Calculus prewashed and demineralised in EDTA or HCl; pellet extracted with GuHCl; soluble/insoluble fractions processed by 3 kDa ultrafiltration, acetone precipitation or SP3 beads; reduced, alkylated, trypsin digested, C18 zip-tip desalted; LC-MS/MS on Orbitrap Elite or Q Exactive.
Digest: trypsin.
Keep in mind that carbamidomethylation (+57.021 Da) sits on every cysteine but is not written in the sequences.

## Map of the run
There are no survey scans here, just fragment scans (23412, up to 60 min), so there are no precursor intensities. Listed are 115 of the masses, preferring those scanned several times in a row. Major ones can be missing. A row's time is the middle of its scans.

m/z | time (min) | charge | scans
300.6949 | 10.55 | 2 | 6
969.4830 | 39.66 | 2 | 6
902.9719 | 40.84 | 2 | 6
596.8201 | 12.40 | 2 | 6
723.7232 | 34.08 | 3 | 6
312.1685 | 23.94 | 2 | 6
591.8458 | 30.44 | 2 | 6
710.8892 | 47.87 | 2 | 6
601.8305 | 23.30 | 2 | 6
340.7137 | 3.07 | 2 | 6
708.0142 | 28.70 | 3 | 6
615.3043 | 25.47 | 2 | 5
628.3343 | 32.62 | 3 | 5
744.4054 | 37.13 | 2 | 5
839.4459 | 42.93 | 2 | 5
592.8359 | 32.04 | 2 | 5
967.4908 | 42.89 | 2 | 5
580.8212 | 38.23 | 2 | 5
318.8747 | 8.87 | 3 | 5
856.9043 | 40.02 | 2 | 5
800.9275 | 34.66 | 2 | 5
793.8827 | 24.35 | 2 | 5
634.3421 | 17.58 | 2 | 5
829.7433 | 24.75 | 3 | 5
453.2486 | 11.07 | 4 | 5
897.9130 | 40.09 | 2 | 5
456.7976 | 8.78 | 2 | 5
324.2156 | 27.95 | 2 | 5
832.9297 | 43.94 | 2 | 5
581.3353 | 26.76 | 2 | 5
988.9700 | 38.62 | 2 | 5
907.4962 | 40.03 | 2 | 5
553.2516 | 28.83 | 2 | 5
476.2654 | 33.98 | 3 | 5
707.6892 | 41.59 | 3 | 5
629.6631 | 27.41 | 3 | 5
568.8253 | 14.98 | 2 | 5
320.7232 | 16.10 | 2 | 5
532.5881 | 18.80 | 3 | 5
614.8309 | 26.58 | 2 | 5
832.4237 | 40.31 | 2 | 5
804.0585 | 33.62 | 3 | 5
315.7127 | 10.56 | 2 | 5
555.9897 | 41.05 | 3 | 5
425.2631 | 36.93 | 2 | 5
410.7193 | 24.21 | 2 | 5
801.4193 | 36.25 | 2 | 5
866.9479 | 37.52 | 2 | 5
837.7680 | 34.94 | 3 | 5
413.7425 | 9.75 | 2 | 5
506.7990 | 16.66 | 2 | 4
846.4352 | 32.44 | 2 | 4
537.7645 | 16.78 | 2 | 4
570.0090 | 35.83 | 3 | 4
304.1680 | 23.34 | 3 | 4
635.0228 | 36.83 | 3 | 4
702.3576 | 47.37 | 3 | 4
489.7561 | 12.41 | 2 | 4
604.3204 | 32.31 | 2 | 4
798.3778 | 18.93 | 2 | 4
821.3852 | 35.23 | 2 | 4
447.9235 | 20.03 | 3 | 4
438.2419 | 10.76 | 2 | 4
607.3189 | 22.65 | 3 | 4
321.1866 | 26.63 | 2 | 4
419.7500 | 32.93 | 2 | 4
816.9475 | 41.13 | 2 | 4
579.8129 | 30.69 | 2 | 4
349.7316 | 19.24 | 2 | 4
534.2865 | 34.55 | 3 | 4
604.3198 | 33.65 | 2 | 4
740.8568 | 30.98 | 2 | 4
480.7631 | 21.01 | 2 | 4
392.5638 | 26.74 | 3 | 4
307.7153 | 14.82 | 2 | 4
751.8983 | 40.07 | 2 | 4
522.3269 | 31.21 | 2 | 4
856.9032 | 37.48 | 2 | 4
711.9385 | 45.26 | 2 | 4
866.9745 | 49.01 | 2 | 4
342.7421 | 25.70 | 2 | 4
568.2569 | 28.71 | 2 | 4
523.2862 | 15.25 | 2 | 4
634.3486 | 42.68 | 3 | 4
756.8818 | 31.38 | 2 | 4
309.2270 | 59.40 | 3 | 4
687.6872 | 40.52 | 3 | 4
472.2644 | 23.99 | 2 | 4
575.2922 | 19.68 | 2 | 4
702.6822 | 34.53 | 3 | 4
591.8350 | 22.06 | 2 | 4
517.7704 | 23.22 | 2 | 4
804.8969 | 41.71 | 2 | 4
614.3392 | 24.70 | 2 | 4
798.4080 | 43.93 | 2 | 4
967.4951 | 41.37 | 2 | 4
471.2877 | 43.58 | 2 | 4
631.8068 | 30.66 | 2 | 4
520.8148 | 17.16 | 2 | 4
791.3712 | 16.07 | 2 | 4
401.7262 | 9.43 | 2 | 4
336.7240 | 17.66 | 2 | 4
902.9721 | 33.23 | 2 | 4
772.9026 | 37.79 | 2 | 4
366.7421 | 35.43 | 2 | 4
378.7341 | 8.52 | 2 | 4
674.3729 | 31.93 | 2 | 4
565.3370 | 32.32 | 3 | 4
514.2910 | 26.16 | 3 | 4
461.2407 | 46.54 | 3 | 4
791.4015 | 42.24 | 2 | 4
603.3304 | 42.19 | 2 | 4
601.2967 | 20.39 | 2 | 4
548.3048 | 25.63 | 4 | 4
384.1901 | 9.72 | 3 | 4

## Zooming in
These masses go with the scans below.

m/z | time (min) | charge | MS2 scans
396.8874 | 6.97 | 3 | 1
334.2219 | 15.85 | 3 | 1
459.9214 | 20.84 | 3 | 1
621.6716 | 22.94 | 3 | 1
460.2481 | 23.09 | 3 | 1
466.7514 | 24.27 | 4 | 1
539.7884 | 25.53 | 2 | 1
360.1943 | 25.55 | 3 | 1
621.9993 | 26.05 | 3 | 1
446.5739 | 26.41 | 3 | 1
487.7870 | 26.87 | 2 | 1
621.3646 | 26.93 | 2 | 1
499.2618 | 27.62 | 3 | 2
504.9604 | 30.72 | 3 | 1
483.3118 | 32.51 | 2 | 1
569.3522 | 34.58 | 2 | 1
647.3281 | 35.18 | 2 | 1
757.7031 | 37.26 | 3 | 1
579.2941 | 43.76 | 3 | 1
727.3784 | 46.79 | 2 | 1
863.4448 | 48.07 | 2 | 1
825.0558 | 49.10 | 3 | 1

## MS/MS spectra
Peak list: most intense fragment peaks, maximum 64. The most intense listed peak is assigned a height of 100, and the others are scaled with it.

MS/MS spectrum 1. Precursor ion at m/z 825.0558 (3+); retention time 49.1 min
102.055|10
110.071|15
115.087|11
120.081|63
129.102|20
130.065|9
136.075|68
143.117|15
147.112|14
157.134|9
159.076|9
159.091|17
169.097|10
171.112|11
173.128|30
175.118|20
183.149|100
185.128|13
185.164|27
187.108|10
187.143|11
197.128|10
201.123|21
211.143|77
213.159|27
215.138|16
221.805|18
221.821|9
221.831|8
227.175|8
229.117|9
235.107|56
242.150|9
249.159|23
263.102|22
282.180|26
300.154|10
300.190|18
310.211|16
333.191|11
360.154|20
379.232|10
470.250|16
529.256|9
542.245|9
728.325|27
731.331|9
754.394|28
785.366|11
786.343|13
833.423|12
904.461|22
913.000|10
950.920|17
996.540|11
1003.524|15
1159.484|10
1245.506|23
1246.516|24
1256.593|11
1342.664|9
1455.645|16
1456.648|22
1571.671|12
Possible sequences:
1. DFPIVSIEDPLSEDEWEHWK isolated at M+2 (confidence 0.90)
Marked peaks:
102.055|10 = Imm-E
110.071|15 = Imm-H
115.087|11 = ?
120.081|63 = Imm-F
129.102|20 = y1-H2O
130.065|9 = ?
136.075|68 = ?
143.117|15 = ?
147.112|14 = y1
157.134|9 = ?
159.076|9 = ?
159.091|17 = Imm-W
169.097|10 = ?
171.112|11 = ?
173.128|30 = ?
175.118|20 = ?
183.149|100 = ?
185.128|13 = ?
185.164|27 = ?
187.108|10 = ?
187.143|11 = ?
197.128|10 = ?
201.123|21 = ?
211.143|77 = ?
213.159|27 = ?
215.138|16 = ?
221.805|18 = ?
221.821|9 = ?
221.831|8 = ?
227.175|8 = ?
229.117|9 = ?
235.107|56 = a2
242.150|9 = ?
249.159|23 = ?
263.102|22 = b2
282.180|26 = int(IVS-H2O)
300.154|10 = ?
300.190|18 = int(IVS)
310.211|16 = int(PIV)
333.191|11 = y2
360.154|20 = b3
379.232|10 = ?
470.250|16 = y3
529.256|9 = ?
542.245|9 = int(PLSED)
728.325|27 = y11++
731.331|9 = ?
754.394|28 = ?
785.366|11 = y5
786.343|13 = ?
833.423|12 = ?
904.461|22 = ?
913.000|10 = ?
950.920|17 = ?
996.540|11 = ?
1003.524|15 = ?
1159.484|10 = ?
1245.506|23 = y9
1246.516|24 = y9 iso1
1256.593|11 = ?
1342.664|9 = ?
1455.645|16 = y11
1456.648|22 = y11 iso1
1571.671|12 = ?

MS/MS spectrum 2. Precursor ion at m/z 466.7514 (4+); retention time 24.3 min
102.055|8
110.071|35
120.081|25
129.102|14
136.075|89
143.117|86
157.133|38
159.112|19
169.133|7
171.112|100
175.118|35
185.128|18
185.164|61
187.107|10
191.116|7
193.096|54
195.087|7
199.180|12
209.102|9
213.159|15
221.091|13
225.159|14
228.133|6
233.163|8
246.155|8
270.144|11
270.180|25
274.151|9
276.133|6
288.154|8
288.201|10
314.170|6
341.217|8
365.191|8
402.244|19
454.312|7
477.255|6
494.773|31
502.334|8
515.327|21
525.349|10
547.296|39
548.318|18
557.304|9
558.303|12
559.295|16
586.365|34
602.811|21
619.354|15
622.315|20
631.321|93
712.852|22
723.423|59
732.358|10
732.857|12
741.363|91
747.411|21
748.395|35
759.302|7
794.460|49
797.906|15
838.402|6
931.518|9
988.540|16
Possible sequences:
1. VAVIGYGSQ(deam)GHAHALNLR (confidence 0.99)
Marked peaks:
102.055|8 = ?
110.071|35 = Imm-H
120.081|25 = ?
129.102|14 = ?
136.075|89 = Imm-Y
143.117|86 = a2
157.133|38 = int(AL-CO)
159.112|19 = ?
169.133|7 = ?
171.112|100 = b2
175.118|35 = y1
185.128|18 = int(AL)
185.164|61 = int(VI-CO)
187.107|10 = ?
191.116|7 = ?
193.096|54 = int(GY-CO)
195.087|7 = int(GH)
199.180|12 = ?
209.102|9 = int(HA)
213.159|15 = int(VI)
221.091|13 = int(GY)
225.159|14 = ?
228.133|6 = int(LN)
233.163|8 = ?
246.155|8 = ?
270.144|11 = ?
270.180|25 = b3
274.151|9 = ?
276.133|6 = ?
288.154|8 = ?
288.201|10 = y2
314.170|6 = ?
341.217|8 = int(LNL)
365.191|8 = ?
402.244|19 = y3
454.312|7 = ?
477.255|6 = ?
494.773|31 = y9++
502.334|8 = ?
515.327|21 = y4
525.349|10 = ?
547.296|39 = ?
548.318|18 = ?
557.304|9 = ?
558.303|12 = ?
559.295|16 = y10++
586.365|34 = y5
602.811|21 = y11++
619.354|15 = ?
622.315|20 = y12-H2O++
631.321|93 = y12++
712.852|22 = y13++
723.423|59 = y6
732.358|10 = y14-H2O++
732.857|12 = y14-H2O++ iso1
741.363|91 = y14++
747.411|21 = ?
748.395|35 = ?
759.302|7 = ?
794.460|49 = y7
797.906|15 = y15++
838.402|6 = ?
931.518|9 = y8
988.540|16 = y9

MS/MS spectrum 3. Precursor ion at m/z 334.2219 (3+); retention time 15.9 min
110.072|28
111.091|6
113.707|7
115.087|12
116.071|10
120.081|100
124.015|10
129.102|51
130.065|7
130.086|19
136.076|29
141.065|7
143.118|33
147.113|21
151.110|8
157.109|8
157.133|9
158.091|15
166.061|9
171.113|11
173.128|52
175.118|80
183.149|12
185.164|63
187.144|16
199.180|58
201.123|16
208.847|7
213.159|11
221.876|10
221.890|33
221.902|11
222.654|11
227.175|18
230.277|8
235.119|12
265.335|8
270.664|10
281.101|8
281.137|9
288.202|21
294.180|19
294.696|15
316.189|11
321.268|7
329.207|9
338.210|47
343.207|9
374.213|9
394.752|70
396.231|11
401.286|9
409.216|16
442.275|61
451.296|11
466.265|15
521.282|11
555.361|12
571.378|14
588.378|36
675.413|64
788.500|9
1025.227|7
Possible sequences:
1. VILSGTK(me)LR (confidence 0.85)
Marked peaks:
110.072|28 = ?
111.091|6 = ?
113.707|7 = ?
115.087|12 = ?
116.071|10 = ?
120.081|100 = ?
124.015|10 = ?
129.102|51 = ?
130.065|7 = ?
130.086|19 = ?
136.076|29 = ?
141.065|7 = ?
143.118|33 = ?
147.113|21 = ?
151.110|8 = ?
157.109|8 = y1-H2O
157.133|9 = ?
158.091|15 = y1-NH3
166.061|9 = ?
171.113|11 = ?
173.128|52 = ?
175.118|80 = y1
183.149|12 = ?
185.164|63 = a2
187.144|16 = ?
199.180|58 = ?
201.123|16 = ?
208.847|7 = ?
213.159|11 = b2
221.876|10 = ?
221.890|33 = ?
221.902|11 = ?
222.654|11 = ?
227.175|18 = ?
230.277|8 = ?
235.119|12 = ?
265.335|8 = ?
270.664|10 = ?
281.101|8 = ?
281.137|9 = ?
288.202|21 = y2
294.180|19 = ?
294.696|15 = y5++
316.189|11 = ?
321.268|7 = ?
329.207|9 = y6-H2O++
338.210|47 = y6++
343.207|9 = ?
374.213|9 = ?
394.752|70 = y7++
396.231|11 = ?
401.286|9 = ?
409.216|16 = ?
442.275|61 = ?
451.296|11 = y8++
466.265|15 = ?
521.282|11 = ?
555.361|12 = ?
571.378|14 = ?
588.378|36 = y5
675.413|64 = y6
788.500|9 = y7
1025.227|7 = ?

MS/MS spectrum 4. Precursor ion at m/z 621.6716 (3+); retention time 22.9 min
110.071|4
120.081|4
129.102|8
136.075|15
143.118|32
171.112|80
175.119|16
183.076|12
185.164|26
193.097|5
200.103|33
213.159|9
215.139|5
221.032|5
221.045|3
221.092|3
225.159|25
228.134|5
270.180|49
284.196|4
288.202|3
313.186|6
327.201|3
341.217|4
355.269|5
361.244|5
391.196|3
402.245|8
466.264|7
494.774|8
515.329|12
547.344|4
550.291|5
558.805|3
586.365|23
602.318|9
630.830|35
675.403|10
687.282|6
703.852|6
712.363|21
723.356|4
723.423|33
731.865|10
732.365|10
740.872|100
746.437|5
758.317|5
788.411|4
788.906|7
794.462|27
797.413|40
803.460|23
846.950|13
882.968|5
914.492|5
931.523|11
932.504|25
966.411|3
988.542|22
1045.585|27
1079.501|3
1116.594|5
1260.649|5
Relative to scan 2, the neutral mass is about 0.98 Da lighter. Shared peaks include that scan's y3, y4, y5, y6, y7, y8, y9 and y9++. Shifted by that mass, divided by the ion's charge: that scan's y10++ to 558.805, y11++ to 602.318, y12++ to 630.830, y13++ to 712.363, y14++ to 740.872.
Possible sequences:
1. VAVIGYGSQGHAHALNLR (confidence 0.99)
Marked peaks:
110.071|4 = Imm-H
120.081|4 = ?
129.102|8 = ?
136.075|15 = Imm-Y
143.118|32 = a2
171.112|80 = b2
175.119|16 = y1
183.076|12 = ?
185.164|26 = int(VI-CO)
193.097|5 = int(GY-CO)
200.103|33 = ?
213.159|9 = int(VI)
215.139|5 = ?
221.032|5 = ?
221.045|3 = ?
221.092|3 = int(GY)
225.159|25 = ?
228.134|5 = int(LN)
270.180|49 = b3
284.196|4 = int(AVI)
288.202|3 = y2
313.186|6 = ?
327.201|3 = ?
341.217|4 = int(LNL)
355.269|5 = ?
361.244|5 = ?
391.196|3 = int(IGYG)
402.245|8 = y3
466.264|7 = y8++
494.774|8 = y9++
515.329|12 = y4
547.344|4 = ?
550.291|5 = y10-NH3++
558.805|3 = y10++
586.365|23 = y5
602.318|9 = y11++
630.830|35 = y12++
675.403|10 = ?
687.282|6 = ?
703.852|6 = y13-NH3++
712.363|21 = y13++
723.356|4 = ?
723.423|33 = y6
731.865|10 = y14-H2O++
732.365|10 = y14-NH3++
740.872|100 = y14++
746.437|5 = ?
758.317|5 = ?
788.411|4 = ?
788.906|7 = y15-NH3++
794.462|27 = y7
797.413|40 = y15++
803.460|23 = ?
846.950|13 = y16++
882.968|5 = ?
914.492|5 = y8-NH3
931.523|11 = y8
932.504|25 = ?
966.411|3 = ?
988.542|22 = y9
1045.585|27 = ?
1079.501|3 = ?
1116.594|5 = y10
1260.649|5 = y12

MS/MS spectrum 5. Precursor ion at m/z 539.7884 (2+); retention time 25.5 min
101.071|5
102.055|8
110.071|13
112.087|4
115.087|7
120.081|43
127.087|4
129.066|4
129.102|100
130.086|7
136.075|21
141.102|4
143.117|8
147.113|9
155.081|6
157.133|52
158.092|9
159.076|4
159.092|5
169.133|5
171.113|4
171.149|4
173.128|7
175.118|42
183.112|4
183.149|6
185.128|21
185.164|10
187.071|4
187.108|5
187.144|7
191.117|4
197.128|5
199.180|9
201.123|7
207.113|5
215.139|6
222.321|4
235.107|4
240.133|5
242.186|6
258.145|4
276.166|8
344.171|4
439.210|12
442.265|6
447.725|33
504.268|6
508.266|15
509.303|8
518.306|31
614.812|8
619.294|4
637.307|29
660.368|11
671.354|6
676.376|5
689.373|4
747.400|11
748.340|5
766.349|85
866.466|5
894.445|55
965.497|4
Possible sequences:
1. ALKEEFWR (confidence 0.99)
Marked peaks:
101.071|5 = ?
102.055|8 = Imm-E
110.071|13 = ?
112.087|4 = Imm-R-NH3
115.087|7 = ?
120.081|43 = Imm-F
127.087|4 = ?
129.066|4 = ?
129.102|100 = ?
130.086|7 = ?
136.075|21 = ?
141.102|4 = ?
143.117|8 = ?
147.113|9 = ?
155.081|6 = ?
157.133|52 = a2
158.092|9 = y1-NH3
159.076|4 = ?
159.092|5 = Imm-W
169.133|5 = ?
171.113|4 = ?
171.149|4 = ?
173.128|7 = ?
175.118|42 = y1
183.112|4 = ?
183.149|6 = ?
185.128|21 = b2
185.164|10 = ?
187.071|4 = ?
187.108|5 = ?
187.144|7 = ?
191.117|4 = ?
197.128|5 = ?
199.180|9 = ?
201.123|7 = ?
207.113|5 = ?
215.139|6 = ?
222.321|4 = ?
235.107|4 = ?
240.133|5 = int(KE-H2O)
242.186|6 = int(LK)
258.145|4 = int(KE)
276.166|8 = ?
344.171|4 = y2-NH3
439.210|12 = y6-NH3++
442.265|6 = b4
447.725|33 = y6++
504.268|6 = y7++
508.266|15 = y3
509.303|8 = ?
518.306|31 = ?
614.812|8 = ?
619.294|4 = y4-H2O
637.307|29 = y4
660.368|11 = ?
671.354|6 = ?
676.376|5 = ?
689.373|4 = ?
747.400|11 = ?
748.340|5 = y5-H2O
766.349|85 = y5
866.466|5 = ?
894.445|55 = y6
965.497|4 = ?

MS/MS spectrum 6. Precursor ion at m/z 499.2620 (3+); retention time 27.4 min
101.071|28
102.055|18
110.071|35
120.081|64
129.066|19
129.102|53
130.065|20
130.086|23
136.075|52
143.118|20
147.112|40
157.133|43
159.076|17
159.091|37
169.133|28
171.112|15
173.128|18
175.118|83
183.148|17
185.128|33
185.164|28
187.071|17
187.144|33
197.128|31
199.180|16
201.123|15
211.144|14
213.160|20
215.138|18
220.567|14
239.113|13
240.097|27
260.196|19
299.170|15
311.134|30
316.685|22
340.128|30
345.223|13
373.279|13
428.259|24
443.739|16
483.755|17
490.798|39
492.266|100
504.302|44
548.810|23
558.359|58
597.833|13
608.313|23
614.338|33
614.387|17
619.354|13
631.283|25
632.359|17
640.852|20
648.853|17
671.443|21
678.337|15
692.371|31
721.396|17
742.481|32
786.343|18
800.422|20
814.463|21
Possible sequences:
1. RPLHQWWM(ox)GLR (confidence 0.98)
Marked peaks:
101.071|28 = Imm-Q
102.055|18 = ?
110.071|35 = Imm-H
120.081|64 = ?
129.066|19 = ?
129.102|53 = ?
130.065|20 = ?
130.086|23 = ?
136.075|52 = ?
143.118|20 = ?
147.112|40 = ?
157.133|43 = ?
159.076|17 = ?
159.091|37 = Imm-W
169.133|28 = ?
171.112|15 = ?
173.128|18 = ?
175.118|83 = y1
183.148|17 = ?
185.128|33 = ?
185.164|28 = ?
187.071|17 = ?
187.144|33 = ?
197.128|31 = ?
199.180|16 = ?
201.123|15 = ?
211.144|14 = ?
213.160|20 = ?
215.138|18 = ?
220.567|14 = ?
239.113|13 = ?
240.097|27 = ?
260.196|19 = ?
299.170|15 = ?
311.134|30 = ?
316.685|22 = b5++
340.128|30 = ?
345.223|13 = y3
373.279|13 = ?
428.259|24 = y4-CH4SO
443.739|16 = ?
483.755|17 = ?
490.798|39 = ?
492.266|100 = ?
504.302|44 = b4
548.810|23 = ?
558.359|58 = ?
597.833|13 = ?
608.313|23 = ?
614.338|33 = y5-CH4SO
614.387|17 = ?
619.354|13 = ?
631.283|25 = ?
632.359|17 = b5
640.852|20 = ?
648.853|17 = ?
671.443|21 = ?
678.337|15 = y5
692.371|31 = ?
721.396|17 = ?
742.481|32 = ?
786.343|18 = ?
800.422|20 = b6-H2O
814.463|21 = ?

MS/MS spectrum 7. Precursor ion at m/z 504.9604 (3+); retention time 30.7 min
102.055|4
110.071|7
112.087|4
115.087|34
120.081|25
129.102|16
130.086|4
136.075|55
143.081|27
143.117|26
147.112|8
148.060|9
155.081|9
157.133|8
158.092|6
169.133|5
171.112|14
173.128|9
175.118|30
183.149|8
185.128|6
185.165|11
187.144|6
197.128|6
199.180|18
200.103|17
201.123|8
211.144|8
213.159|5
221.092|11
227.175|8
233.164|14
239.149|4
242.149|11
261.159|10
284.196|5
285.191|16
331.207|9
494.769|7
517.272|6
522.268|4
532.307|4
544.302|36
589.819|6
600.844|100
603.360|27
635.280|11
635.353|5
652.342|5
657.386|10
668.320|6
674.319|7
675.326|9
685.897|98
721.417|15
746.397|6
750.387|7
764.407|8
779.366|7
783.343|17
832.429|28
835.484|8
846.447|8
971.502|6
Possible sequences:
1. AAGILVRPFAGEGVR (confidence 0.99)
Marked peaks:
102.055|4 = Imm-E
110.071|7 = ?
112.087|4 = Imm-R-NH3
115.087|34 = a2
120.081|25 = Imm-F
129.102|16 = ?
130.086|4 = ?
136.075|55 = ?
143.081|27 = b2
143.117|26 = int(GI-CO)
147.112|8 = ?
148.060|9 = ?
155.081|9 = ?
157.133|8 = ?
158.092|6 = y1-NH3
169.133|5 = ?
171.112|14 = int(GI)
173.128|9 = ?
175.118|30 = y1
183.149|8 = ?
185.128|6 = ?
185.165|11 = int(LV-CO)
187.144|6 = ?
197.128|6 = ?
199.180|18 = int(IL-CO)
200.103|17 = b3
201.123|8 = ?
211.144|8 = ?
213.159|5 = int(LV)
221.092|11 = ?
227.175|8 = int(IL)
233.164|14 = ?
239.149|4 = ?
242.149|11 = int(AGI)
261.159|10 = ?
284.196|5 = int(GIL)
285.191|16 = ?
331.207|9 = y3
494.769|7 = y9++
517.272|6 = y5
522.268|4 = ?
532.307|4 = ?
544.302|36 = y10++
589.819|6 = ?
600.844|100 = y11++
603.360|27 = ?
635.280|11 = ?
635.353|5 = ?
652.342|5 = ?
657.386|10 = y12++
668.320|6 = ?
674.319|7 = ?
675.326|9 = ?
685.897|98 = y13++
721.417|15 = y14++
746.397|6 = ?
750.387|7 = ?
764.407|8 = ?
779.366|7 = ?
783.343|17 = ?
832.429|28 = y8
835.484|8 = ?
846.447|8 = ?
971.502|6 = y9-NH3

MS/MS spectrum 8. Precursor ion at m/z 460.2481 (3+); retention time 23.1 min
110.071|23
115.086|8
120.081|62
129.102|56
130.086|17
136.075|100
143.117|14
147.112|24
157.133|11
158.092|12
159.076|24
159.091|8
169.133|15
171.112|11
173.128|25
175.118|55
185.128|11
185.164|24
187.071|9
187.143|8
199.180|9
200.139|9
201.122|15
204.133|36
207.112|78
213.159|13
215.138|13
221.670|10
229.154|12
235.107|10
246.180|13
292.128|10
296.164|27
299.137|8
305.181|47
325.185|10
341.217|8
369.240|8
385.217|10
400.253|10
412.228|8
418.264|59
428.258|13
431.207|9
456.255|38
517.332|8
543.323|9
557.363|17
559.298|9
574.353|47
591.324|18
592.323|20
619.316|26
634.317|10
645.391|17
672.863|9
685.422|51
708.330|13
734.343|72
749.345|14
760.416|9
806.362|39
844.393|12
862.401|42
Possible sequences:
1. LRN(deam)AYDAGVLTGK (confidence 0.98)
Marked peaks:
110.071|23 = ?
115.086|8 = ?
120.081|62 = ?
129.102|56 = y1-H2O
130.086|17 = y1-NH3
136.075|100 = Imm-Y
143.117|14 = ?
147.112|24 = y1
157.133|11 = ?
158.092|12 = ?
159.076|24 = int(TG)
159.091|8 = ?
169.133|15 = ?
171.112|11 = ?
173.128|25 = ?
175.118|55 = ?
185.128|11 = ?
185.164|24 = int(VL-CO)
187.071|9 = int(N(deam)A)
187.143|8 = int(LT-CO)
199.180|9 = ?
200.139|9 = ?
201.122|15 = y4-NH3++
204.133|36 = y2
207.112|78 = int(AY-CO)
213.159|13 = int(VL)
215.138|13 = int(LT)
221.670|10 = ?
229.154|12 = ?
235.107|10 = int(AY)
246.180|13 = ?
292.128|10 = ?
296.164|27 = ?
299.137|8 = ?
305.181|47 = y3
325.185|10 = ?
341.217|8 = int(AGVL)
369.240|8 = ?
385.217|10 = b3
400.253|10 = y4-H2O
412.228|8 = ?
418.264|59 = y4
428.258|13 = a4
431.207|9 = ?
456.255|38 = b4
517.332|8 = y5
543.323|9 = ?
557.363|17 = ?
559.298|9 = ?
574.353|47 = y6
591.324|18 = a5
592.323|20 = ?
619.316|26 = b5
634.317|10 = ?
645.391|17 = y7
672.863|9 = ?
685.422|51 = ?
708.330|13 = ?
734.343|72 = b6
749.345|14 = ?
760.416|9 = y8
806.362|39 = ?
844.393|12 = b8-H2O
862.401|42 = b8

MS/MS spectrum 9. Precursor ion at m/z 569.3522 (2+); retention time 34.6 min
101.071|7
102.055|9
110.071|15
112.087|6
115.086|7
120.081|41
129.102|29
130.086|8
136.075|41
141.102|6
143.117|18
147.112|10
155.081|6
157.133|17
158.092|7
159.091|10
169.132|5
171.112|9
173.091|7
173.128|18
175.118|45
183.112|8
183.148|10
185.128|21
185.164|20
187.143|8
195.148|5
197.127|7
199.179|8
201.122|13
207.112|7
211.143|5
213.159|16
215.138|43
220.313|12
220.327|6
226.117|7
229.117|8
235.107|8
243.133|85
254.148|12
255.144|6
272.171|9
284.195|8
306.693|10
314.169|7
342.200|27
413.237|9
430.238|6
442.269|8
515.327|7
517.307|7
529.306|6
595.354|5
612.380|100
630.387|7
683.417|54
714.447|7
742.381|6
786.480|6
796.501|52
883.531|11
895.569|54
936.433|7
Possible sequences:
1. IEVLAPGVIAR (confidence 0.99)
Marked peaks:
101.071|7 = ?
102.055|9 = Imm-E
110.071|15 = ?
112.087|6 = Imm-R-NH3
115.086|7 = ?
120.081|41 = ?
129.102|29 = ?
130.086|8 = ?
136.075|41 = ?
141.102|6 = ?
143.117|18 = ?
147.112|10 = ?
155.081|6 = int(PG)
157.133|17 = int(LA-CO)
158.092|7 = y1-NH3
159.091|10 = ?
169.132|5 = ?
171.112|9 = ?
173.091|7 = ?
173.128|18 = ?
175.118|45 = y1
183.112|8 = ?
183.148|10 = ?
185.128|21 = int(LA)
185.164|20 = int(VL-CO)
187.143|8 = ?
195.148|5 = ?
197.127|7 = ?
199.179|8 = ?
201.122|13 = int(EV-CO)
207.112|7 = ?
211.143|5 = ?
213.159|16 = int(VL)
215.138|43 = a2
220.313|12 = ?
220.327|6 = ?
226.117|7 = int(APG)
229.117|8 = int(EV)
235.107|8 = ?
243.133|85 = b2
254.148|12 = int(PGV)
255.144|6 = ?
272.171|9 = ?
284.195|8 = int(VLA)
306.693|10 = y6++
314.169|7 = ?
342.200|27 = b3
413.237|9 = int(EVLA)
430.238|6 = ?
442.269|8 = ?
515.327|7 = y5
517.307|7 = ?
529.306|6 = ?
595.354|5 = y6-NH3
612.380|100 = y6
630.387|7 = ?
683.417|54 = y7
714.447|7 = ?
742.381|6 = ?
786.480|6 = ?
796.501|52 = y8
883.531|11 = ?
895.569|54 = y9
936.433|7 = ?

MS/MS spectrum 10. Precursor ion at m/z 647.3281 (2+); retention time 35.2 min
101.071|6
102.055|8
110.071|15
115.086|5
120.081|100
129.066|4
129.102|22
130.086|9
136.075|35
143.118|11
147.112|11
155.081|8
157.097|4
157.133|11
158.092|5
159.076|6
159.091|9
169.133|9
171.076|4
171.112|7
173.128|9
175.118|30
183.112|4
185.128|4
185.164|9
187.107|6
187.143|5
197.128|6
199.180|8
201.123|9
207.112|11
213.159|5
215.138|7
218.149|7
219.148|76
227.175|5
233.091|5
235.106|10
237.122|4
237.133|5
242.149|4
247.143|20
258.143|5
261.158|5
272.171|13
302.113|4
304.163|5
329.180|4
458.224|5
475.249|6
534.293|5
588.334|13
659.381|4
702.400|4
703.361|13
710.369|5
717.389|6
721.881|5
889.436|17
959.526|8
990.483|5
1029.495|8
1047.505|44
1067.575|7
Possible sequences: unknown

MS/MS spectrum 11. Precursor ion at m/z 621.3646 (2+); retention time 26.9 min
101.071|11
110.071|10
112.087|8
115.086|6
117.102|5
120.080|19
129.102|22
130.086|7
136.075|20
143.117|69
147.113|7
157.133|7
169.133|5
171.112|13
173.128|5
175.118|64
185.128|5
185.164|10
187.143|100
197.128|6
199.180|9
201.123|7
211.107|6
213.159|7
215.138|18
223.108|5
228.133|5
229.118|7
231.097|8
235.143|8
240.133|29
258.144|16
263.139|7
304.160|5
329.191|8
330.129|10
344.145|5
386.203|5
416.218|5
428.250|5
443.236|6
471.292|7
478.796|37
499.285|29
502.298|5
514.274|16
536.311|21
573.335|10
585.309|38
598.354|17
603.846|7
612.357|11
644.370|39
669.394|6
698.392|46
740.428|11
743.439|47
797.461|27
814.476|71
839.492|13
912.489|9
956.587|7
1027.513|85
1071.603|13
Possible sequences:
1. GIEKAVAAVVER (confidence 0.99)
Marked peaks:
101.071|11 = ?
110.071|10 = ?
112.087|8 = Imm-R-NH3
115.086|6 = ?
117.102|5 = ?
120.080|19 = ?
129.102|22 = ?
130.086|7 = ?
136.075|20 = ?
143.117|69 = a2
147.113|7 = ?
157.133|7 = ?
169.133|5 = ?
171.112|13 = b2
173.128|5 = ?
175.118|64 = y1
185.128|5 = ?
185.164|10 = ?
187.143|100 = ?
197.128|6 = ?
199.180|9 = ?
201.123|7 = int(VE-CO)
211.107|6 = int(VE-H2O)
213.159|7 = ?
215.138|18 = ?
223.108|5 = ?
228.133|5 = ?
229.118|7 = int(VE)
231.097|8 = ?
235.143|8 = ?
240.133|29 = int(EK-H2O)
258.144|16 = int(EK)
263.139|7 = ?
304.160|5 = y2
329.191|8 = ?
330.129|10 = ?
344.145|5 = ?
386.203|5 = y3-NH3
416.218|5 = ?
428.250|5 = b4
443.236|6 = ?
471.292|7 = a5
478.796|37 = ?
499.285|29 = b5
502.298|5 = y4
514.274|16 = ?
536.311|21 = y10++
573.335|10 = y5
585.309|38 = ?
598.354|17 = b6
603.846|7 = ?
612.357|11 = precursor-H2O++
644.370|39 = y6
669.394|6 = b7
698.392|46 = ?
740.428|11 = b8
743.439|47 = y7
797.461|27 = ?
814.476|71 = y8
839.492|13 = b9
912.489|9 = ?
956.587|7 = ?
1027.513|85 = ?
1071.603|13 = y10

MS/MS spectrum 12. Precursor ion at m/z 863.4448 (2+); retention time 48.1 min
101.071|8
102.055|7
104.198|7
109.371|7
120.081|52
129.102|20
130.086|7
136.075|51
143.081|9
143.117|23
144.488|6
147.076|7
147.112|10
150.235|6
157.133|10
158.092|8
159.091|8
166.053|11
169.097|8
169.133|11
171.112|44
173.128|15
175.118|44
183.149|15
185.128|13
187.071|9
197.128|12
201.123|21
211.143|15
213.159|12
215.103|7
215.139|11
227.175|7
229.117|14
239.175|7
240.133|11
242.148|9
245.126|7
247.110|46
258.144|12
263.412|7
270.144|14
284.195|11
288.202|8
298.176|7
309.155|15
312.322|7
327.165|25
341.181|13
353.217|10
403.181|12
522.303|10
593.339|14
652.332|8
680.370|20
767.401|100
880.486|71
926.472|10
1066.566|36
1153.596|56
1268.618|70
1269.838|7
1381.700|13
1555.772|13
Possible sequences:
1. VASSIDSWLSSASFIR (confidence 0.99)
Marked peaks:
101.071|8 = ?
102.055|7 = ?
104.198|7 = ?
109.371|7 = ?
120.081|52 = Imm-F
129.102|20 = ?
130.086|7 = ?
136.075|51 = ?
143.081|9 = ?
143.117|23 = a2
144.488|6 = ?
147.076|7 = ?
147.112|10 = ?
150.235|6 = ?
157.133|10 = ?
158.092|8 = y1-NH3
159.091|8 = Imm-W
166.053|11 = ?
169.097|8 = ?
169.133|11 = ?
171.112|44 = b2
173.128|15 = int(SI-CO)
175.118|44 = y1
183.149|15 = ?
185.128|13 = ?
187.071|9 = ?
197.128|12 = ?
201.123|21 = int(SI)
211.143|15 = ?
213.159|12 = ?
215.103|7 = ?
215.139|11 = ?
227.175|7 = ?
229.117|14 = int(ID)
239.175|7 = ?
240.133|11 = b3-H2O
242.148|9 = ?
245.126|7 = ?
247.110|46 = ?
258.144|12 = b3
263.412|7 = ?
270.144|14 = ?
284.195|11 = ?
288.202|8 = y2
298.176|7 = ?
309.155|15 = ?
312.322|7 = ?
327.165|25 = b4-H2O
341.181|13 = ?
353.217|10 = ?
403.181|12 = int(SSID)
522.303|10 = y4
593.339|14 = y5
652.332|8 = ?
680.370|20 = y6
767.401|100 = y7
880.486|71 = y8
926.472|10 = ?
1066.566|36 = y9
1153.596|56 = y10
1268.618|70 = y11
1269.838|7 = ?
1381.700|13 = y12
1555.772|13 = y14

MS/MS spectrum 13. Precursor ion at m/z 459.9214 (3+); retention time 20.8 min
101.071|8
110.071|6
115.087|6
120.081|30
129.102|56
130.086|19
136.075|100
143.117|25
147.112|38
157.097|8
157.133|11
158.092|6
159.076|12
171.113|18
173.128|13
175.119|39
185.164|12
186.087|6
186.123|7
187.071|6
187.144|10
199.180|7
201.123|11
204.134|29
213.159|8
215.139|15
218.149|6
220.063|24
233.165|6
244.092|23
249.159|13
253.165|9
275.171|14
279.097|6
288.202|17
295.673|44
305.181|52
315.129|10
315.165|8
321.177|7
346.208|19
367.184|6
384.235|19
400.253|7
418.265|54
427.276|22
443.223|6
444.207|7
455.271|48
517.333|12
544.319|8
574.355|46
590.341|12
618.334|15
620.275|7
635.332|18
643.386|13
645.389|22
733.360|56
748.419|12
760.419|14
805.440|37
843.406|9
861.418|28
Against scan 8, the neutral mass is about 0.98 Da lighter. Recurring here: scan 8's y1, y2, y3, y4, y5, y6, y7 and y8. Shifted by that mass: that scan's b3 to 384.235, b4 to 455.271, b5 to 618.334, b6 to 733.360, b8 to 861.418.
Possible sequences:
1. LRNAYDAGVLTGK (confidence 0.99)
Marked peaks:
101.071|8 = ?
110.071|6 = ?
115.087|6 = ?
120.081|30 = ?
129.102|56 = y1-H2O
130.086|19 = y1-NH3
136.075|100 = Imm-Y
143.117|25 = ?
147.112|38 = y1
157.097|8 = int(GV)
157.133|11 = ?
158.092|6 = int(NA-CO)
159.076|12 = int(TG)
171.113|18 = ?
173.128|13 = ?
175.119|39 = ?
185.164|12 = int(VL-CO)
186.087|6 = int(NA)
186.123|7 = y2-H2O
187.071|6 = int(DA)
187.144|10 = int(LT-CO)
199.180|7 = ?
201.123|11 = y4-NH3++
204.134|29 = y2
213.159|8 = int(VL)
215.139|15 = int(LT)
218.149|6 = ?
220.063|24 = ?
233.165|6 = ?
244.092|23 = int(DAG)
249.159|13 = ?
253.165|9 = b2-NH3
275.171|14 = ?
279.097|6 = int(YD)
288.202|17 = ?
295.673|44 = ?
305.181|52 = y3
315.129|10 = ?
315.165|8 = ?
321.177|7 = ?
346.208|19 = ?
367.184|6 = b6++
384.235|19 = b3
400.253|7 = y4-H2O
418.265|54 = y4
427.276|22 = a4
443.223|6 = ?
444.207|7 = ?
455.271|48 = b4
517.333|12 = y5
544.319|8 = ?
574.355|46 = y6
590.341|12 = a5
618.334|15 = b5
620.275|7 = ?
635.332|18 = ?
643.386|13 = ?
645.389|22 = y7
733.360|56 = b6
748.419|12 = ?
760.419|14 = y8
805.440|37 = ?
843.406|9 = b8-H2O
861.418|28 = b8

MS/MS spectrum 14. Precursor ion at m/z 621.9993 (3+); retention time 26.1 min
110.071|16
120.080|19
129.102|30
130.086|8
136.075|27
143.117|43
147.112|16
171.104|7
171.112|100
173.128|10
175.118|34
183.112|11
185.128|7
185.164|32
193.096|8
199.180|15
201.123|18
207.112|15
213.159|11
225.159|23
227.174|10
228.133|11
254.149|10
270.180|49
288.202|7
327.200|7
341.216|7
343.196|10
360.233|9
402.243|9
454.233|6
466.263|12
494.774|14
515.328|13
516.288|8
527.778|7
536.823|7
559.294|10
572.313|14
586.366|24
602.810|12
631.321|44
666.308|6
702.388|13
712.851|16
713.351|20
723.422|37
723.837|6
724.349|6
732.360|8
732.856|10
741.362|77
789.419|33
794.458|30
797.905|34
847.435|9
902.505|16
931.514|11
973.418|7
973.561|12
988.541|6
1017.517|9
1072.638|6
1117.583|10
Same neutral mass as scan 2, in a different charge state, but 2 min later. Shared peaks include that scan's y9, y9++, y10++, y11++, y12++, y13++, y14++ and y15++.
Possible sequences:
1. VAVIGYGSQ(deam)GHAHALNLR (confidence 0.99)
Marked peaks:
110.071|16 = Imm-H
120.080|19 = ?
129.102|30 = ?
130.086|8 = ?
136.075|27 = Imm-Y
143.117|43 = a2
147.112|16 = ?
171.104|7 = ?
171.112|100 = b2
173.128|10 = ?
175.118|34 = y1
183.112|11 = ?
185.128|7 = int(AL)
185.164|32 = int(VI-CO)
193.096|8 = ?
199.180|15 = ?
201.123|18 = ?
207.112|15 = ?
213.159|11 = int(VI)
225.159|23 = ?
227.174|10 = ?
228.133|11 = int(LN)
254.149|10 = ?
270.180|49 = b3
288.202|7 = y2
327.200|7 = ?
341.216|7 = int(LNL)
343.196|10 = ?
360.233|9 = ?
402.243|9 = y3
454.233|6 = ?
466.263|12 = y8++
494.774|14 = y9++
515.328|13 = y4
516.288|8 = ?
527.778|7 = ?
536.823|7 = ?
559.294|10 = y10++
572.313|14 = ?
586.366|24 = y5
602.810|12 = y11++
631.321|44 = y12++
666.308|6 = ?
702.388|13 = ?
712.851|16 = y13++
713.351|20 = y13++ iso1
723.422|37 = y6
723.837|6 = ?
724.349|6 = ?
732.360|8 = y14-H2O++
732.856|10 = y14-NH3++
741.362|77 = y14++
789.419|33 = ?
794.458|30 = y7
797.905|34 = y15++
847.435|9 = y16++
902.505|16 = ?
931.514|11 = y8
973.418|7 = ?
973.561|12 = ?
988.541|6 = y9
1017.517|9 = ?
1072.638|6 = ?
1117.583|10 = y10

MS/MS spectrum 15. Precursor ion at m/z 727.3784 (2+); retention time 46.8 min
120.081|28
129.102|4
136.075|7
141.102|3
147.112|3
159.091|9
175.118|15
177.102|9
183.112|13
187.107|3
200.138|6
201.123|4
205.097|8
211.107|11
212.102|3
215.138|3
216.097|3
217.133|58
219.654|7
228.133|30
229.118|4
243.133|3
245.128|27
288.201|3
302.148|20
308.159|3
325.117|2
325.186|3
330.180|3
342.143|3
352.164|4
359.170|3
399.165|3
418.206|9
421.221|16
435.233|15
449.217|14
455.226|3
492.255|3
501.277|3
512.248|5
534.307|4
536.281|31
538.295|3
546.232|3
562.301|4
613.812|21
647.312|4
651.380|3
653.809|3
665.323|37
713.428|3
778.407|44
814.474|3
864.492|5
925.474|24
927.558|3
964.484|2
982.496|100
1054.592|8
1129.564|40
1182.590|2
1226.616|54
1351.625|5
Possible sequences: unknown

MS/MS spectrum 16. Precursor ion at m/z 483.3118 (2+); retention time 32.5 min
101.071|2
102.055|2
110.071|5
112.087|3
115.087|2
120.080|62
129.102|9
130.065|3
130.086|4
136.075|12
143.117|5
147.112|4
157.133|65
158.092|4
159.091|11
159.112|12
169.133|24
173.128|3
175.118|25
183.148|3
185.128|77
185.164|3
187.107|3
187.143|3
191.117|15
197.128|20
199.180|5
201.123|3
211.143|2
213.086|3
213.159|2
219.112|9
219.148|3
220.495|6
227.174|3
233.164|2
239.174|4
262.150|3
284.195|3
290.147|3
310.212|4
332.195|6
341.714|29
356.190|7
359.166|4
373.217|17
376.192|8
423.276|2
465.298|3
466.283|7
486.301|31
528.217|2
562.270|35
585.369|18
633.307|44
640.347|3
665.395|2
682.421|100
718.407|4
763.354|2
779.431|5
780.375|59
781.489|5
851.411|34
Possible sequences:
1. AIVPVLPTR (confidence 0.45)
2. ALVPVLPTR (confidence 0.45)
Mass alone cannot separate the I and L versions.
Marked peaks (top candidate):
101.071|2 = ?
102.055|2 = ?
110.071|5 = ?
112.087|3 = Imm-R-NH3
115.087|2 = ?
120.080|62 = ?
129.102|9 = ?
130.065|3 = ?
130.086|4 = ?
136.075|12 = ?
143.117|5 = ?
147.112|4 = ?
157.133|65 = a2
158.092|4 = y1-NH3
159.091|11 = ?
159.112|12 = ?
169.133|24 = int(VP-CO)
173.128|3 = ?
175.118|25 = y1
183.148|3 = int(LP-CO)
185.128|77 = b2
185.164|3 = int(IV-CO)
187.107|3 = ?
187.143|3 = ?
191.117|15 = ?
197.128|20 = int(VP)
199.180|5 = ?
201.123|3 = ?
211.143|2 = int(LP)
213.086|3 = ?
213.159|2 = int(IV)
219.112|9 = ?
219.148|3 = ?
220.495|6 = ?
227.174|3 = ?
233.164|2 = ?
239.174|4 = ?
262.150|3 = ?
284.195|3 = b3
290.147|3 = ?
310.212|4 = int(IVP)
332.195|6 = ?
341.714|29 = y6++
356.190|7 = y3-NH3
359.166|4 = ?
373.217|17 = y3
376.192|8 = ?
423.276|2 = ?
465.298|3 = ?
466.283|7 = ?
486.301|31 = y4
528.217|2 = ?
562.270|35 = ?
585.369|18 = y5
633.307|44 = ?
640.347|3 = ?
665.395|2 = y6-NH3
682.421|100 = y6
718.407|4 = ?
763.354|2 = ?
779.431|5 = ?
780.375|59 = ?
781.489|5 = y7
851.411|34 = ?

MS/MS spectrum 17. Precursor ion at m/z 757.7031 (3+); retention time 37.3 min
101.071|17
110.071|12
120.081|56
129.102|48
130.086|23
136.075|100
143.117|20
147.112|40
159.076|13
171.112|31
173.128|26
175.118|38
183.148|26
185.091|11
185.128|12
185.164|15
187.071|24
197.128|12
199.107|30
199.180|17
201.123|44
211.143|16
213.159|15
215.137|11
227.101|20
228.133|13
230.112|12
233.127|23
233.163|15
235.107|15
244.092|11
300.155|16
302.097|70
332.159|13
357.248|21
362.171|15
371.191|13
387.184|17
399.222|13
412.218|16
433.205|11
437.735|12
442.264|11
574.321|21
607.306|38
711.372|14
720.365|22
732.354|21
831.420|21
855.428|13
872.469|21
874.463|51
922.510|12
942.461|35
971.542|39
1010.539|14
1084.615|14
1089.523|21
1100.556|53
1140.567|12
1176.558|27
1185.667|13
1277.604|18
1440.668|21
Possible sequences:
1. TPYAGELVYTSFSGSHQDAIK (confidence 0.99)
Marked peaks:
101.071|17 = Imm-Q
110.071|12 = Imm-H
120.081|56 = Imm-F
129.102|48 = y1-H2O
130.086|23 = y1-NH3
136.075|100 = Imm-Y
143.117|20 = ?
147.112|40 = y1
159.076|13 = ?
171.112|31 = a2
173.128|26 = ?
175.118|38 = ?
183.148|26 = ?
185.091|11 = ?
185.128|12 = ?
185.164|15 = ?
187.071|24 = ?
197.128|12 = ?
199.107|30 = b2
199.180|17 = ?
201.123|44 = ?
211.143|16 = ?
213.159|15 = ?
215.137|11 = ?
227.101|20 = ?
228.133|13 = ?
230.112|12 = ?
233.127|23 = ?
233.163|15 = ?
235.107|15 = ?
244.092|11 = ?
300.155|16 = int(GEL)
302.097|70 = ?
332.159|13 = int(PYA)
357.248|21 = ?
362.171|15 = b3
371.191|13 = int(AGEL)
387.184|17 = ?
399.222|13 = int(GELV)
412.218|16 = ?
433.205|11 = b4
437.735|12 = ?
442.264|11 = ?
574.321|21 = y5
607.306|38 = ?
711.372|14 = y6
720.365|22 = ?
732.354|21 = b7
831.420|21 = b8
855.428|13 = y8
872.469|21 = ?
874.463|51 = ?
922.510|12 = ?
942.461|35 = y9
971.542|39 = ?
1010.539|14 = ?
1084.615|14 = ?
1089.523|21 = y10
1100.556|53 = ?
1140.567|12 = ?
1176.558|27 = y11
1185.667|13 = ?
1277.604|18 = y12
1440.668|21 = y13

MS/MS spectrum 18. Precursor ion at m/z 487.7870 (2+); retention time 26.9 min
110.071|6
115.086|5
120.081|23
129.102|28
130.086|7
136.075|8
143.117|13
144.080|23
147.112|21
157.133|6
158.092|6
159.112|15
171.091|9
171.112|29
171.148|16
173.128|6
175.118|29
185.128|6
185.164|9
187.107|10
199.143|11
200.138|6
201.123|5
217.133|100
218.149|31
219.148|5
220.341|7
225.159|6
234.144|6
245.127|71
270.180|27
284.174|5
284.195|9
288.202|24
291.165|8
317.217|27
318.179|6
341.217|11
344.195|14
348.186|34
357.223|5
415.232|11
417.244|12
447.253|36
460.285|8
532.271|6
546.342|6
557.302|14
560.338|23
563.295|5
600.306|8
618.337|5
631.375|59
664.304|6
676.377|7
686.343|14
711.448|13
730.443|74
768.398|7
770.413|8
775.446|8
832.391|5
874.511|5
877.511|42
Possible sequences:
1. PFVAIVGGSK (confidence 0.99)
Marked peaks:
110.071|6 = ?
115.086|5 = ?
120.081|23 = Imm-F
129.102|28 = y1-H2O
130.086|7 = y1-NH3
136.075|8 = ?
143.117|13 = int(VA-CO)
144.080|23 = ?
147.112|21 = y1
157.133|6 = int(AI-CO)
158.092|6 = ?
159.112|15 = ?
171.091|9 = ?
171.112|29 = int(VA)
171.148|16 = ?
173.128|6 = ?
175.118|29 = ?
185.128|6 = int(AI)
185.164|9 = ?
187.107|10 = ?
199.143|11 = ?
200.138|6 = ?
201.123|5 = ?
217.133|100 = a2
218.149|31 = ?
219.148|5 = ?
220.341|7 = ?
225.159|6 = ?
234.144|6 = y2
245.127|71 = b2
270.180|27 = int(IVG)
284.174|5 = ?
284.195|9 = int(VAI)
288.202|24 = ?
291.165|8 = y3
317.217|27 = ?
318.179|6 = int(FVA)
341.217|11 = int(AIVG)
344.195|14 = b3
348.186|34 = y4
357.223|5 = ?
415.232|11 = b4
417.244|12 = ?
447.253|36 = y5
460.285|8 = ?
532.271|6 = ?
546.342|6 = ?
557.302|14 = ?
560.338|23 = y6
563.295|5 = ?
600.306|8 = ?
618.337|5 = ?
631.375|59 = y7
664.304|6 = ?
676.377|7 = ?
686.343|14 = ?
711.448|13 = ?
730.443|74 = y8
768.398|7 = ?
770.413|8 = ?
775.446|8 = ?
832.391|5 = ?
874.511|5 = ?
877.511|42 = y9

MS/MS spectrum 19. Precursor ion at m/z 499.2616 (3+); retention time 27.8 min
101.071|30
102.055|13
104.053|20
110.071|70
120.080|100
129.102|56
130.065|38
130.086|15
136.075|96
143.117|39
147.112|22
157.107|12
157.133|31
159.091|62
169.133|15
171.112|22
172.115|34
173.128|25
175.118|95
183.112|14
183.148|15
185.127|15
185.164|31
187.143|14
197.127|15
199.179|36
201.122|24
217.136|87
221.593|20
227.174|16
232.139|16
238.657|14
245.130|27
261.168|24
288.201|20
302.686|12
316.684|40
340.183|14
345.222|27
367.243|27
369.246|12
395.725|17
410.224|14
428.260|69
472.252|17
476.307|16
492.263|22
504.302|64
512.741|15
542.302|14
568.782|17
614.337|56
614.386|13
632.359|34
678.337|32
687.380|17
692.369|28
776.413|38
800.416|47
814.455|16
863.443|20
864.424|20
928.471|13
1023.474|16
Same precursor as scan 6 and at about the same time. Shared peaks include scan 6's b4, b5, b5++, y1, y3 and y5.
Possible sequences:
1. RPLHQWWM(ox)GLR (confidence 0.99)
Marked peaks:
101.071|30 = Imm-Q
102.055|13 = ?
104.053|20 = Imm-M
110.071|70 = Imm-H
120.080|100 = ?
129.102|56 = ?
130.065|38 = ?
130.086|15 = ?
136.075|96 = ?
143.117|39 = ?
147.112|22 = ?
157.107|12 = y1-H2O
157.133|31 = ?
159.091|62 = Imm-W
169.133|15 = ?
171.112|22 = ?
172.115|34 = ?
173.128|25 = ?
175.118|95 = y1
183.112|14 = ?
183.148|15 = ?
185.127|15 = ?
185.164|31 = ?
187.143|14 = ?
197.127|15 = ?
199.179|36 = ?
201.122|24 = ?
217.136|87 = ?
221.593|20 = ?
227.174|16 = ?
232.139|16 = ?
238.657|14 = ?
245.130|27 = ?
261.168|24 = ?
288.201|20 = y2
302.686|12 = ?
316.684|40 = b5++
340.183|14 = ?
345.222|27 = y3
367.243|27 = b3
369.246|12 = ?
395.725|17 = ?
410.224|14 = ?
428.260|69 = y4-CH4SO
472.252|17 = ?
476.307|16 = a4
492.263|22 = y4
504.302|64 = b4
512.741|15 = ?
542.302|14 = ?
568.782|17 = ?
614.337|56 = y5-CH4SO
614.386|13 = ?
632.359|34 = b5
678.337|32 = y5
687.380|17 = ?
692.369|28 = ?
776.413|38 = ?
800.416|47 = y6-CH4SO
814.455|16 = ?
863.443|20 = ?
864.424|20 = ?
928.471|13 = y7-CH4SO
1023.474|16 = ?

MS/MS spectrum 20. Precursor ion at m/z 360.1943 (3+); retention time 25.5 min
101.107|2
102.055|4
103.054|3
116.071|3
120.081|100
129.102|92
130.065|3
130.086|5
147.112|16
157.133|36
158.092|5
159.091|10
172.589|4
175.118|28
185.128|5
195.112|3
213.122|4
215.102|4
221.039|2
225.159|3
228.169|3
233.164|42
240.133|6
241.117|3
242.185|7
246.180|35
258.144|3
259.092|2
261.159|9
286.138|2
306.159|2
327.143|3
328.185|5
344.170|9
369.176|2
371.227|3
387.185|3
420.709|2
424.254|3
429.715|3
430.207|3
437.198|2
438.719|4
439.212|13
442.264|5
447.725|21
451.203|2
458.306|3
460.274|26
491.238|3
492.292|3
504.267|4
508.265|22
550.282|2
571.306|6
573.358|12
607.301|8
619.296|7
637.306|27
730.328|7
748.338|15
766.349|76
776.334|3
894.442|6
The same neutral mass as scan 5, in a different charge state and at about the same time. Recurring here: that scan's b4, y1, y3, y4, y5, y6, y6++ and y7++.
Possible sequences:
1. ALKEEFWR (confidence 0.99)
Marked peaks:
101.107|2 = Imm-K
102.055|4 = Imm-E
103.054|3 = ?
116.071|3 = ?
120.081|100 = Imm-F
129.102|92 = ?
130.065|3 = ?
130.086|5 = ?
147.112|16 = ?
157.133|36 = a2
158.092|5 = y1-NH3
159.091|10 = Imm-W
172.589|4 = y2-NH3++
175.118|28 = y1
185.128|5 = b2
195.112|3 = ?
213.122|4 = b4-NH3++
215.102|4 = ?
221.039|2 = ?
225.159|3 = ?
228.169|3 = ?
233.164|42 = ?
240.133|6 = int(KE-H2O)
241.117|3 = ?
242.185|7 = int(LK)
246.180|35 = ?
258.144|3 = int(KE)
259.092|2 = int(EE)
261.159|9 = ?
286.138|2 = ?
306.159|2 = ?
327.143|3 = ?
328.185|5 = ?
344.170|9 = y2-NH3
369.176|2 = int(KEE-H2O)
371.227|3 = int(LKE)
387.185|3 = int(KEE)
420.709|2 = ?
424.254|3 = b4-H2O
429.715|3 = ?
430.207|3 = ?
437.198|2 = ?
438.719|4 = y6-H2O++
439.212|13 = y6-NH3++
442.264|5 = b4
447.725|21 = y6++
451.203|2 = ?
458.306|3 = ?
460.274|26 = ?
491.238|3 = y3-NH3
492.292|3 = ?
504.267|4 = y7++
508.265|22 = y3
550.282|2 = ?
571.306|6 = b5
573.358|12 = ?
607.301|8 = ?
619.296|7 = y4-H2O
637.306|27 = y4
730.328|7 = ?
748.338|15 = y5-H2O
766.349|76 = y5
776.334|3 = ?
894.442|6 = y6

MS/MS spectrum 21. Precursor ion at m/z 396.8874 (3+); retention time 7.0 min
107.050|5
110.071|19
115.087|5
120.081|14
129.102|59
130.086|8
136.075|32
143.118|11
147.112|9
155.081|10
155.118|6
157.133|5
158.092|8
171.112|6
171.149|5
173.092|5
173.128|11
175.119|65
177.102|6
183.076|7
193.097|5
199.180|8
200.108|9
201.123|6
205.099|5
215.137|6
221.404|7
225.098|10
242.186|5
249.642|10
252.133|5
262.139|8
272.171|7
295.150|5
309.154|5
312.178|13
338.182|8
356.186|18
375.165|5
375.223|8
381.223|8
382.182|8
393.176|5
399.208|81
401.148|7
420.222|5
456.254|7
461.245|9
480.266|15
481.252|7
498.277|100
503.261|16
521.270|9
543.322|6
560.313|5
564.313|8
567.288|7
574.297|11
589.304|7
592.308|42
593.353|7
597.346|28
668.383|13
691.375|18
Possible sequences:
1. RAGYAAVVSHR isolated at M+2 (confidence 0.99)
Marked peaks:
107.050|5 = ?
110.071|19 = Imm-H
115.087|5 = ?
120.081|14 = ?
129.102|59 = ?
130.086|8 = ?
136.075|32 = Imm-Y
143.118|11 = int(AV-CO)
147.112|9 = ?
155.081|10 = ?
155.118|6 = ?
157.133|5 = ?
158.092|8 = y1-NH3
171.112|6 = int(AV)
171.149|5 = ?
173.092|5 = ?
173.128|11 = ?
175.119|65 = y1
177.102|6 = ?
183.076|7 = ?
193.097|5 = ?
199.180|8 = ?
200.108|9 = y3++
201.123|6 = ?
205.099|5 = ?
215.137|6 = ?
221.404|7 = ?
225.098|10 = int(SH)
242.186|5 = ?
249.642|10 = y4++
252.133|5 = ?
262.139|8 = ?
272.171|7 = ?
295.150|5 = y2-NH3
309.154|5 = ?
312.178|13 = y2
338.182|8 = ?
356.186|18 = ?
375.165|5 = ?
375.223|8 = ?
381.223|8 = ?
382.182|8 = y3-NH3
393.176|5 = ?
399.208|81 = y3
401.148|7 = ?
420.222|5 = ?
456.254|7 = ?
461.245|9 = ?
480.266|15 = y4-H2O
481.252|7 = y4-NH3
498.277|100 = y4
503.261|16 = ?
521.270|9 = ?
543.322|6 = ?
560.313|5 = ?
564.313|8 = ?
567.288|7 = ?
574.297|11 = ?
589.304|7 = ?
592.308|42 = ?
593.353|7 = ?
597.346|28 = y5
668.383|13 = y6
691.375|18 = ?

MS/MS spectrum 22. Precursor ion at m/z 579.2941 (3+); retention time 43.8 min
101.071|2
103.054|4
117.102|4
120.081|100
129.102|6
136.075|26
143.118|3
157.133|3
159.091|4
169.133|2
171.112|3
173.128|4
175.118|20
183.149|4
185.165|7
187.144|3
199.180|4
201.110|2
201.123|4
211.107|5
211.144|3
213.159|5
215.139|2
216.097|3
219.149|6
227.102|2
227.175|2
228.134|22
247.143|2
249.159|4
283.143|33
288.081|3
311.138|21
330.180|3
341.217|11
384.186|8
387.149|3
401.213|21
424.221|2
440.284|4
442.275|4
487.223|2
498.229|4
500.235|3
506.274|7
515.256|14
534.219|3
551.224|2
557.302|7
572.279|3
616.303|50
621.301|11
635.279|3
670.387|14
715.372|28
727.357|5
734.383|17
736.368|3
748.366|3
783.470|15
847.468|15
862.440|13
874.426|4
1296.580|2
Possible sequences:
1. VQIVGDDFFVTNPER (confidence 0.50)
2. VQLVGDDFFVTNPER (confidence 0.50)
Mass alone cannot separate the I and L versions.
Marked peaks (top candidate):
101.071|2 = Imm-Q
103.054|4 = ?
117.102|4 = ?
120.081|100 = Imm-F
129.102|6 = ?
136.075|26 = ?
143.118|3 = ?
157.133|3 = ?
159.091|4 = ?
169.133|2 = ?
171.112|3 = ?
173.128|4 = int(VT-CO)
175.118|20 = y1
183.149|4 = ?
185.165|7 = int(IV-CO)
187.144|3 = ?
199.180|4 = ?
201.110|2 = y3++
201.123|4 = int(VT)
211.107|5 = b2-NH3
211.144|3 = ?
213.159|5 = int(IV)
215.139|2 = ?
216.097|3 = int(TN)
219.149|6 = int(FV-CO)
227.102|2 = int(PE)
227.175|2 = ?
228.134|22 = b2
247.143|2 = int(FV)
249.159|4 = ?
283.143|33 = ?
288.081|3 = int(GDD)
311.138|21 = ?
330.180|3 = ?
341.217|11 = b3
384.186|8 = y3-NH3
387.149|3 = int(VGDD)
401.213|21 = y3
424.221|2 = ?
440.284|4 = b4
442.275|4 = ?
487.223|2 = ?
498.229|4 = y4-NH3
500.235|3 = ?
506.274|7 = ?
515.256|14 = y4
534.219|3 = ?
551.224|2 = ?
557.302|7 = ?
572.279|3 = ?
616.303|50 = y5
621.301|11 = ?
635.279|3 = ?
670.387|14 = ?
715.372|28 = y6
727.357|5 = b7
734.383|17 = ?
736.368|3 = ?
748.366|3 = ?
783.470|15 = ?
847.468|15 = ?
862.440|13 = y7
874.426|4 = b8
1296.580|2 = y11

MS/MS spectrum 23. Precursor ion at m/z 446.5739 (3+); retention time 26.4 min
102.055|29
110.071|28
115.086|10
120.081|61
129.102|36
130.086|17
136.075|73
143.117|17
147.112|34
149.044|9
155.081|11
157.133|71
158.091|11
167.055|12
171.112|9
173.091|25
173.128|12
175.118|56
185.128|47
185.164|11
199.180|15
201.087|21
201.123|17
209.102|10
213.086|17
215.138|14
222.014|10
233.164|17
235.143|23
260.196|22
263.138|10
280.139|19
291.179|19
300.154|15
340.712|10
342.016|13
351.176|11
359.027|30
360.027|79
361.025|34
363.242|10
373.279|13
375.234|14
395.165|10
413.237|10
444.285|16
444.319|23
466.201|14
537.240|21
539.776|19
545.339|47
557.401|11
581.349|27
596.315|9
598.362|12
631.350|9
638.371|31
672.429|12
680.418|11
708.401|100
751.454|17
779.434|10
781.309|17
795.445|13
Possible sequences:
1. AAHAN(deam)AEDLALIK (confidence 0.99)
Marked peaks:
102.055|29 = Imm-E
110.071|28 = Imm-H
115.086|10 = a2
120.081|61 = ?
129.102|36 = y1-H2O
130.086|17 = y1-NH3
136.075|73 = ?
143.117|17 = ?
147.112|34 = y1
149.044|9 = ?
155.081|11 = ?
157.133|71 = ?
158.091|11 = ?
167.055|12 = ?
171.112|9 = ?
173.091|25 = ?
173.128|12 = ?
175.118|56 = ?
185.128|47 = ?
185.164|11 = ?
199.180|15 = ?
201.087|21 = ?
201.123|17 = ?
209.102|10 = ?
213.086|17 = ?
215.138|14 = ?
222.014|10 = ?
233.164|17 = ?
235.143|23 = ?
260.196|22 = y2
263.138|10 = ?
280.139|19 = b3
291.179|19 = ?
300.154|15 = ?
340.712|10 = ?
342.016|13 = ?
351.176|11 = b4
359.027|30 = ?
360.027|79 = ?
361.025|34 = ?
363.242|10 = ?
373.279|13 = y3
375.234|14 = ?
395.165|10 = ?
413.237|10 = ?
444.285|16 = ?
444.319|23 = y4
466.201|14 = b5
537.240|21 = b6
539.776|19 = ?
545.339|47 = ?
557.401|11 = y5
581.349|27 = ?
596.315|9 = ?
598.362|12 = ?
631.350|9 = ?
638.371|31 = ?
672.429|12 = y6
680.418|11 = ?
708.401|100 = ?
751.454|17 = ?
779.434|10 = ?
781.309|17 = b8
795.445|13 = ?

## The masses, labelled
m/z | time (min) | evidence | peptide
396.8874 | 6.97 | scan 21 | RAGYAAVVSHR isolated at M+2
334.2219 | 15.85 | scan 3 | VILSGTK(me)LR
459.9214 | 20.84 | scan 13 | LRNAYDAGVLTGK
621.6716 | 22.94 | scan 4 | VAVIGYGSQGHAHALNLR
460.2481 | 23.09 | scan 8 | LRN(deam)AYDAGVLTGK
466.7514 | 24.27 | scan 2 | VAVIGYGSQ(deam)GHAHALNLR
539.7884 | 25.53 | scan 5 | ALKEEFWR
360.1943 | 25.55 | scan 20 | ALKEEFWR
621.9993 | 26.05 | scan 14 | VAVIGYGSQ(deam)GHAHALNLR
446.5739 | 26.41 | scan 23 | AAHAN(deam)AEDLALIK
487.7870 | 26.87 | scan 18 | PFVAIVGGSK
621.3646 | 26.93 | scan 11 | GIEKAVAAVVER
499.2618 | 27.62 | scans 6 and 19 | RPLHQWWM(ox)GLR
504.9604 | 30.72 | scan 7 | AAGILVRPFAGEGVR
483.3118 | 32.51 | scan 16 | AIVPVLPTR (I or L uncertain)
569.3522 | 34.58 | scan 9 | IEVLAPGVIAR
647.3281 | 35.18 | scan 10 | no label
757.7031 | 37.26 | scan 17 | TPYAGELVYTSFSGSHQDAIK
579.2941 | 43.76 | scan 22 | VQIVGDDFFVTNPER (I or L uncertain)
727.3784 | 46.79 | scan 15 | no label
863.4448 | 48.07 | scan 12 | VASSIDSWLSSASFIR
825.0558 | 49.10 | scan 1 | DFPIVSIEDPLSEDEWEHWK isolated at M+2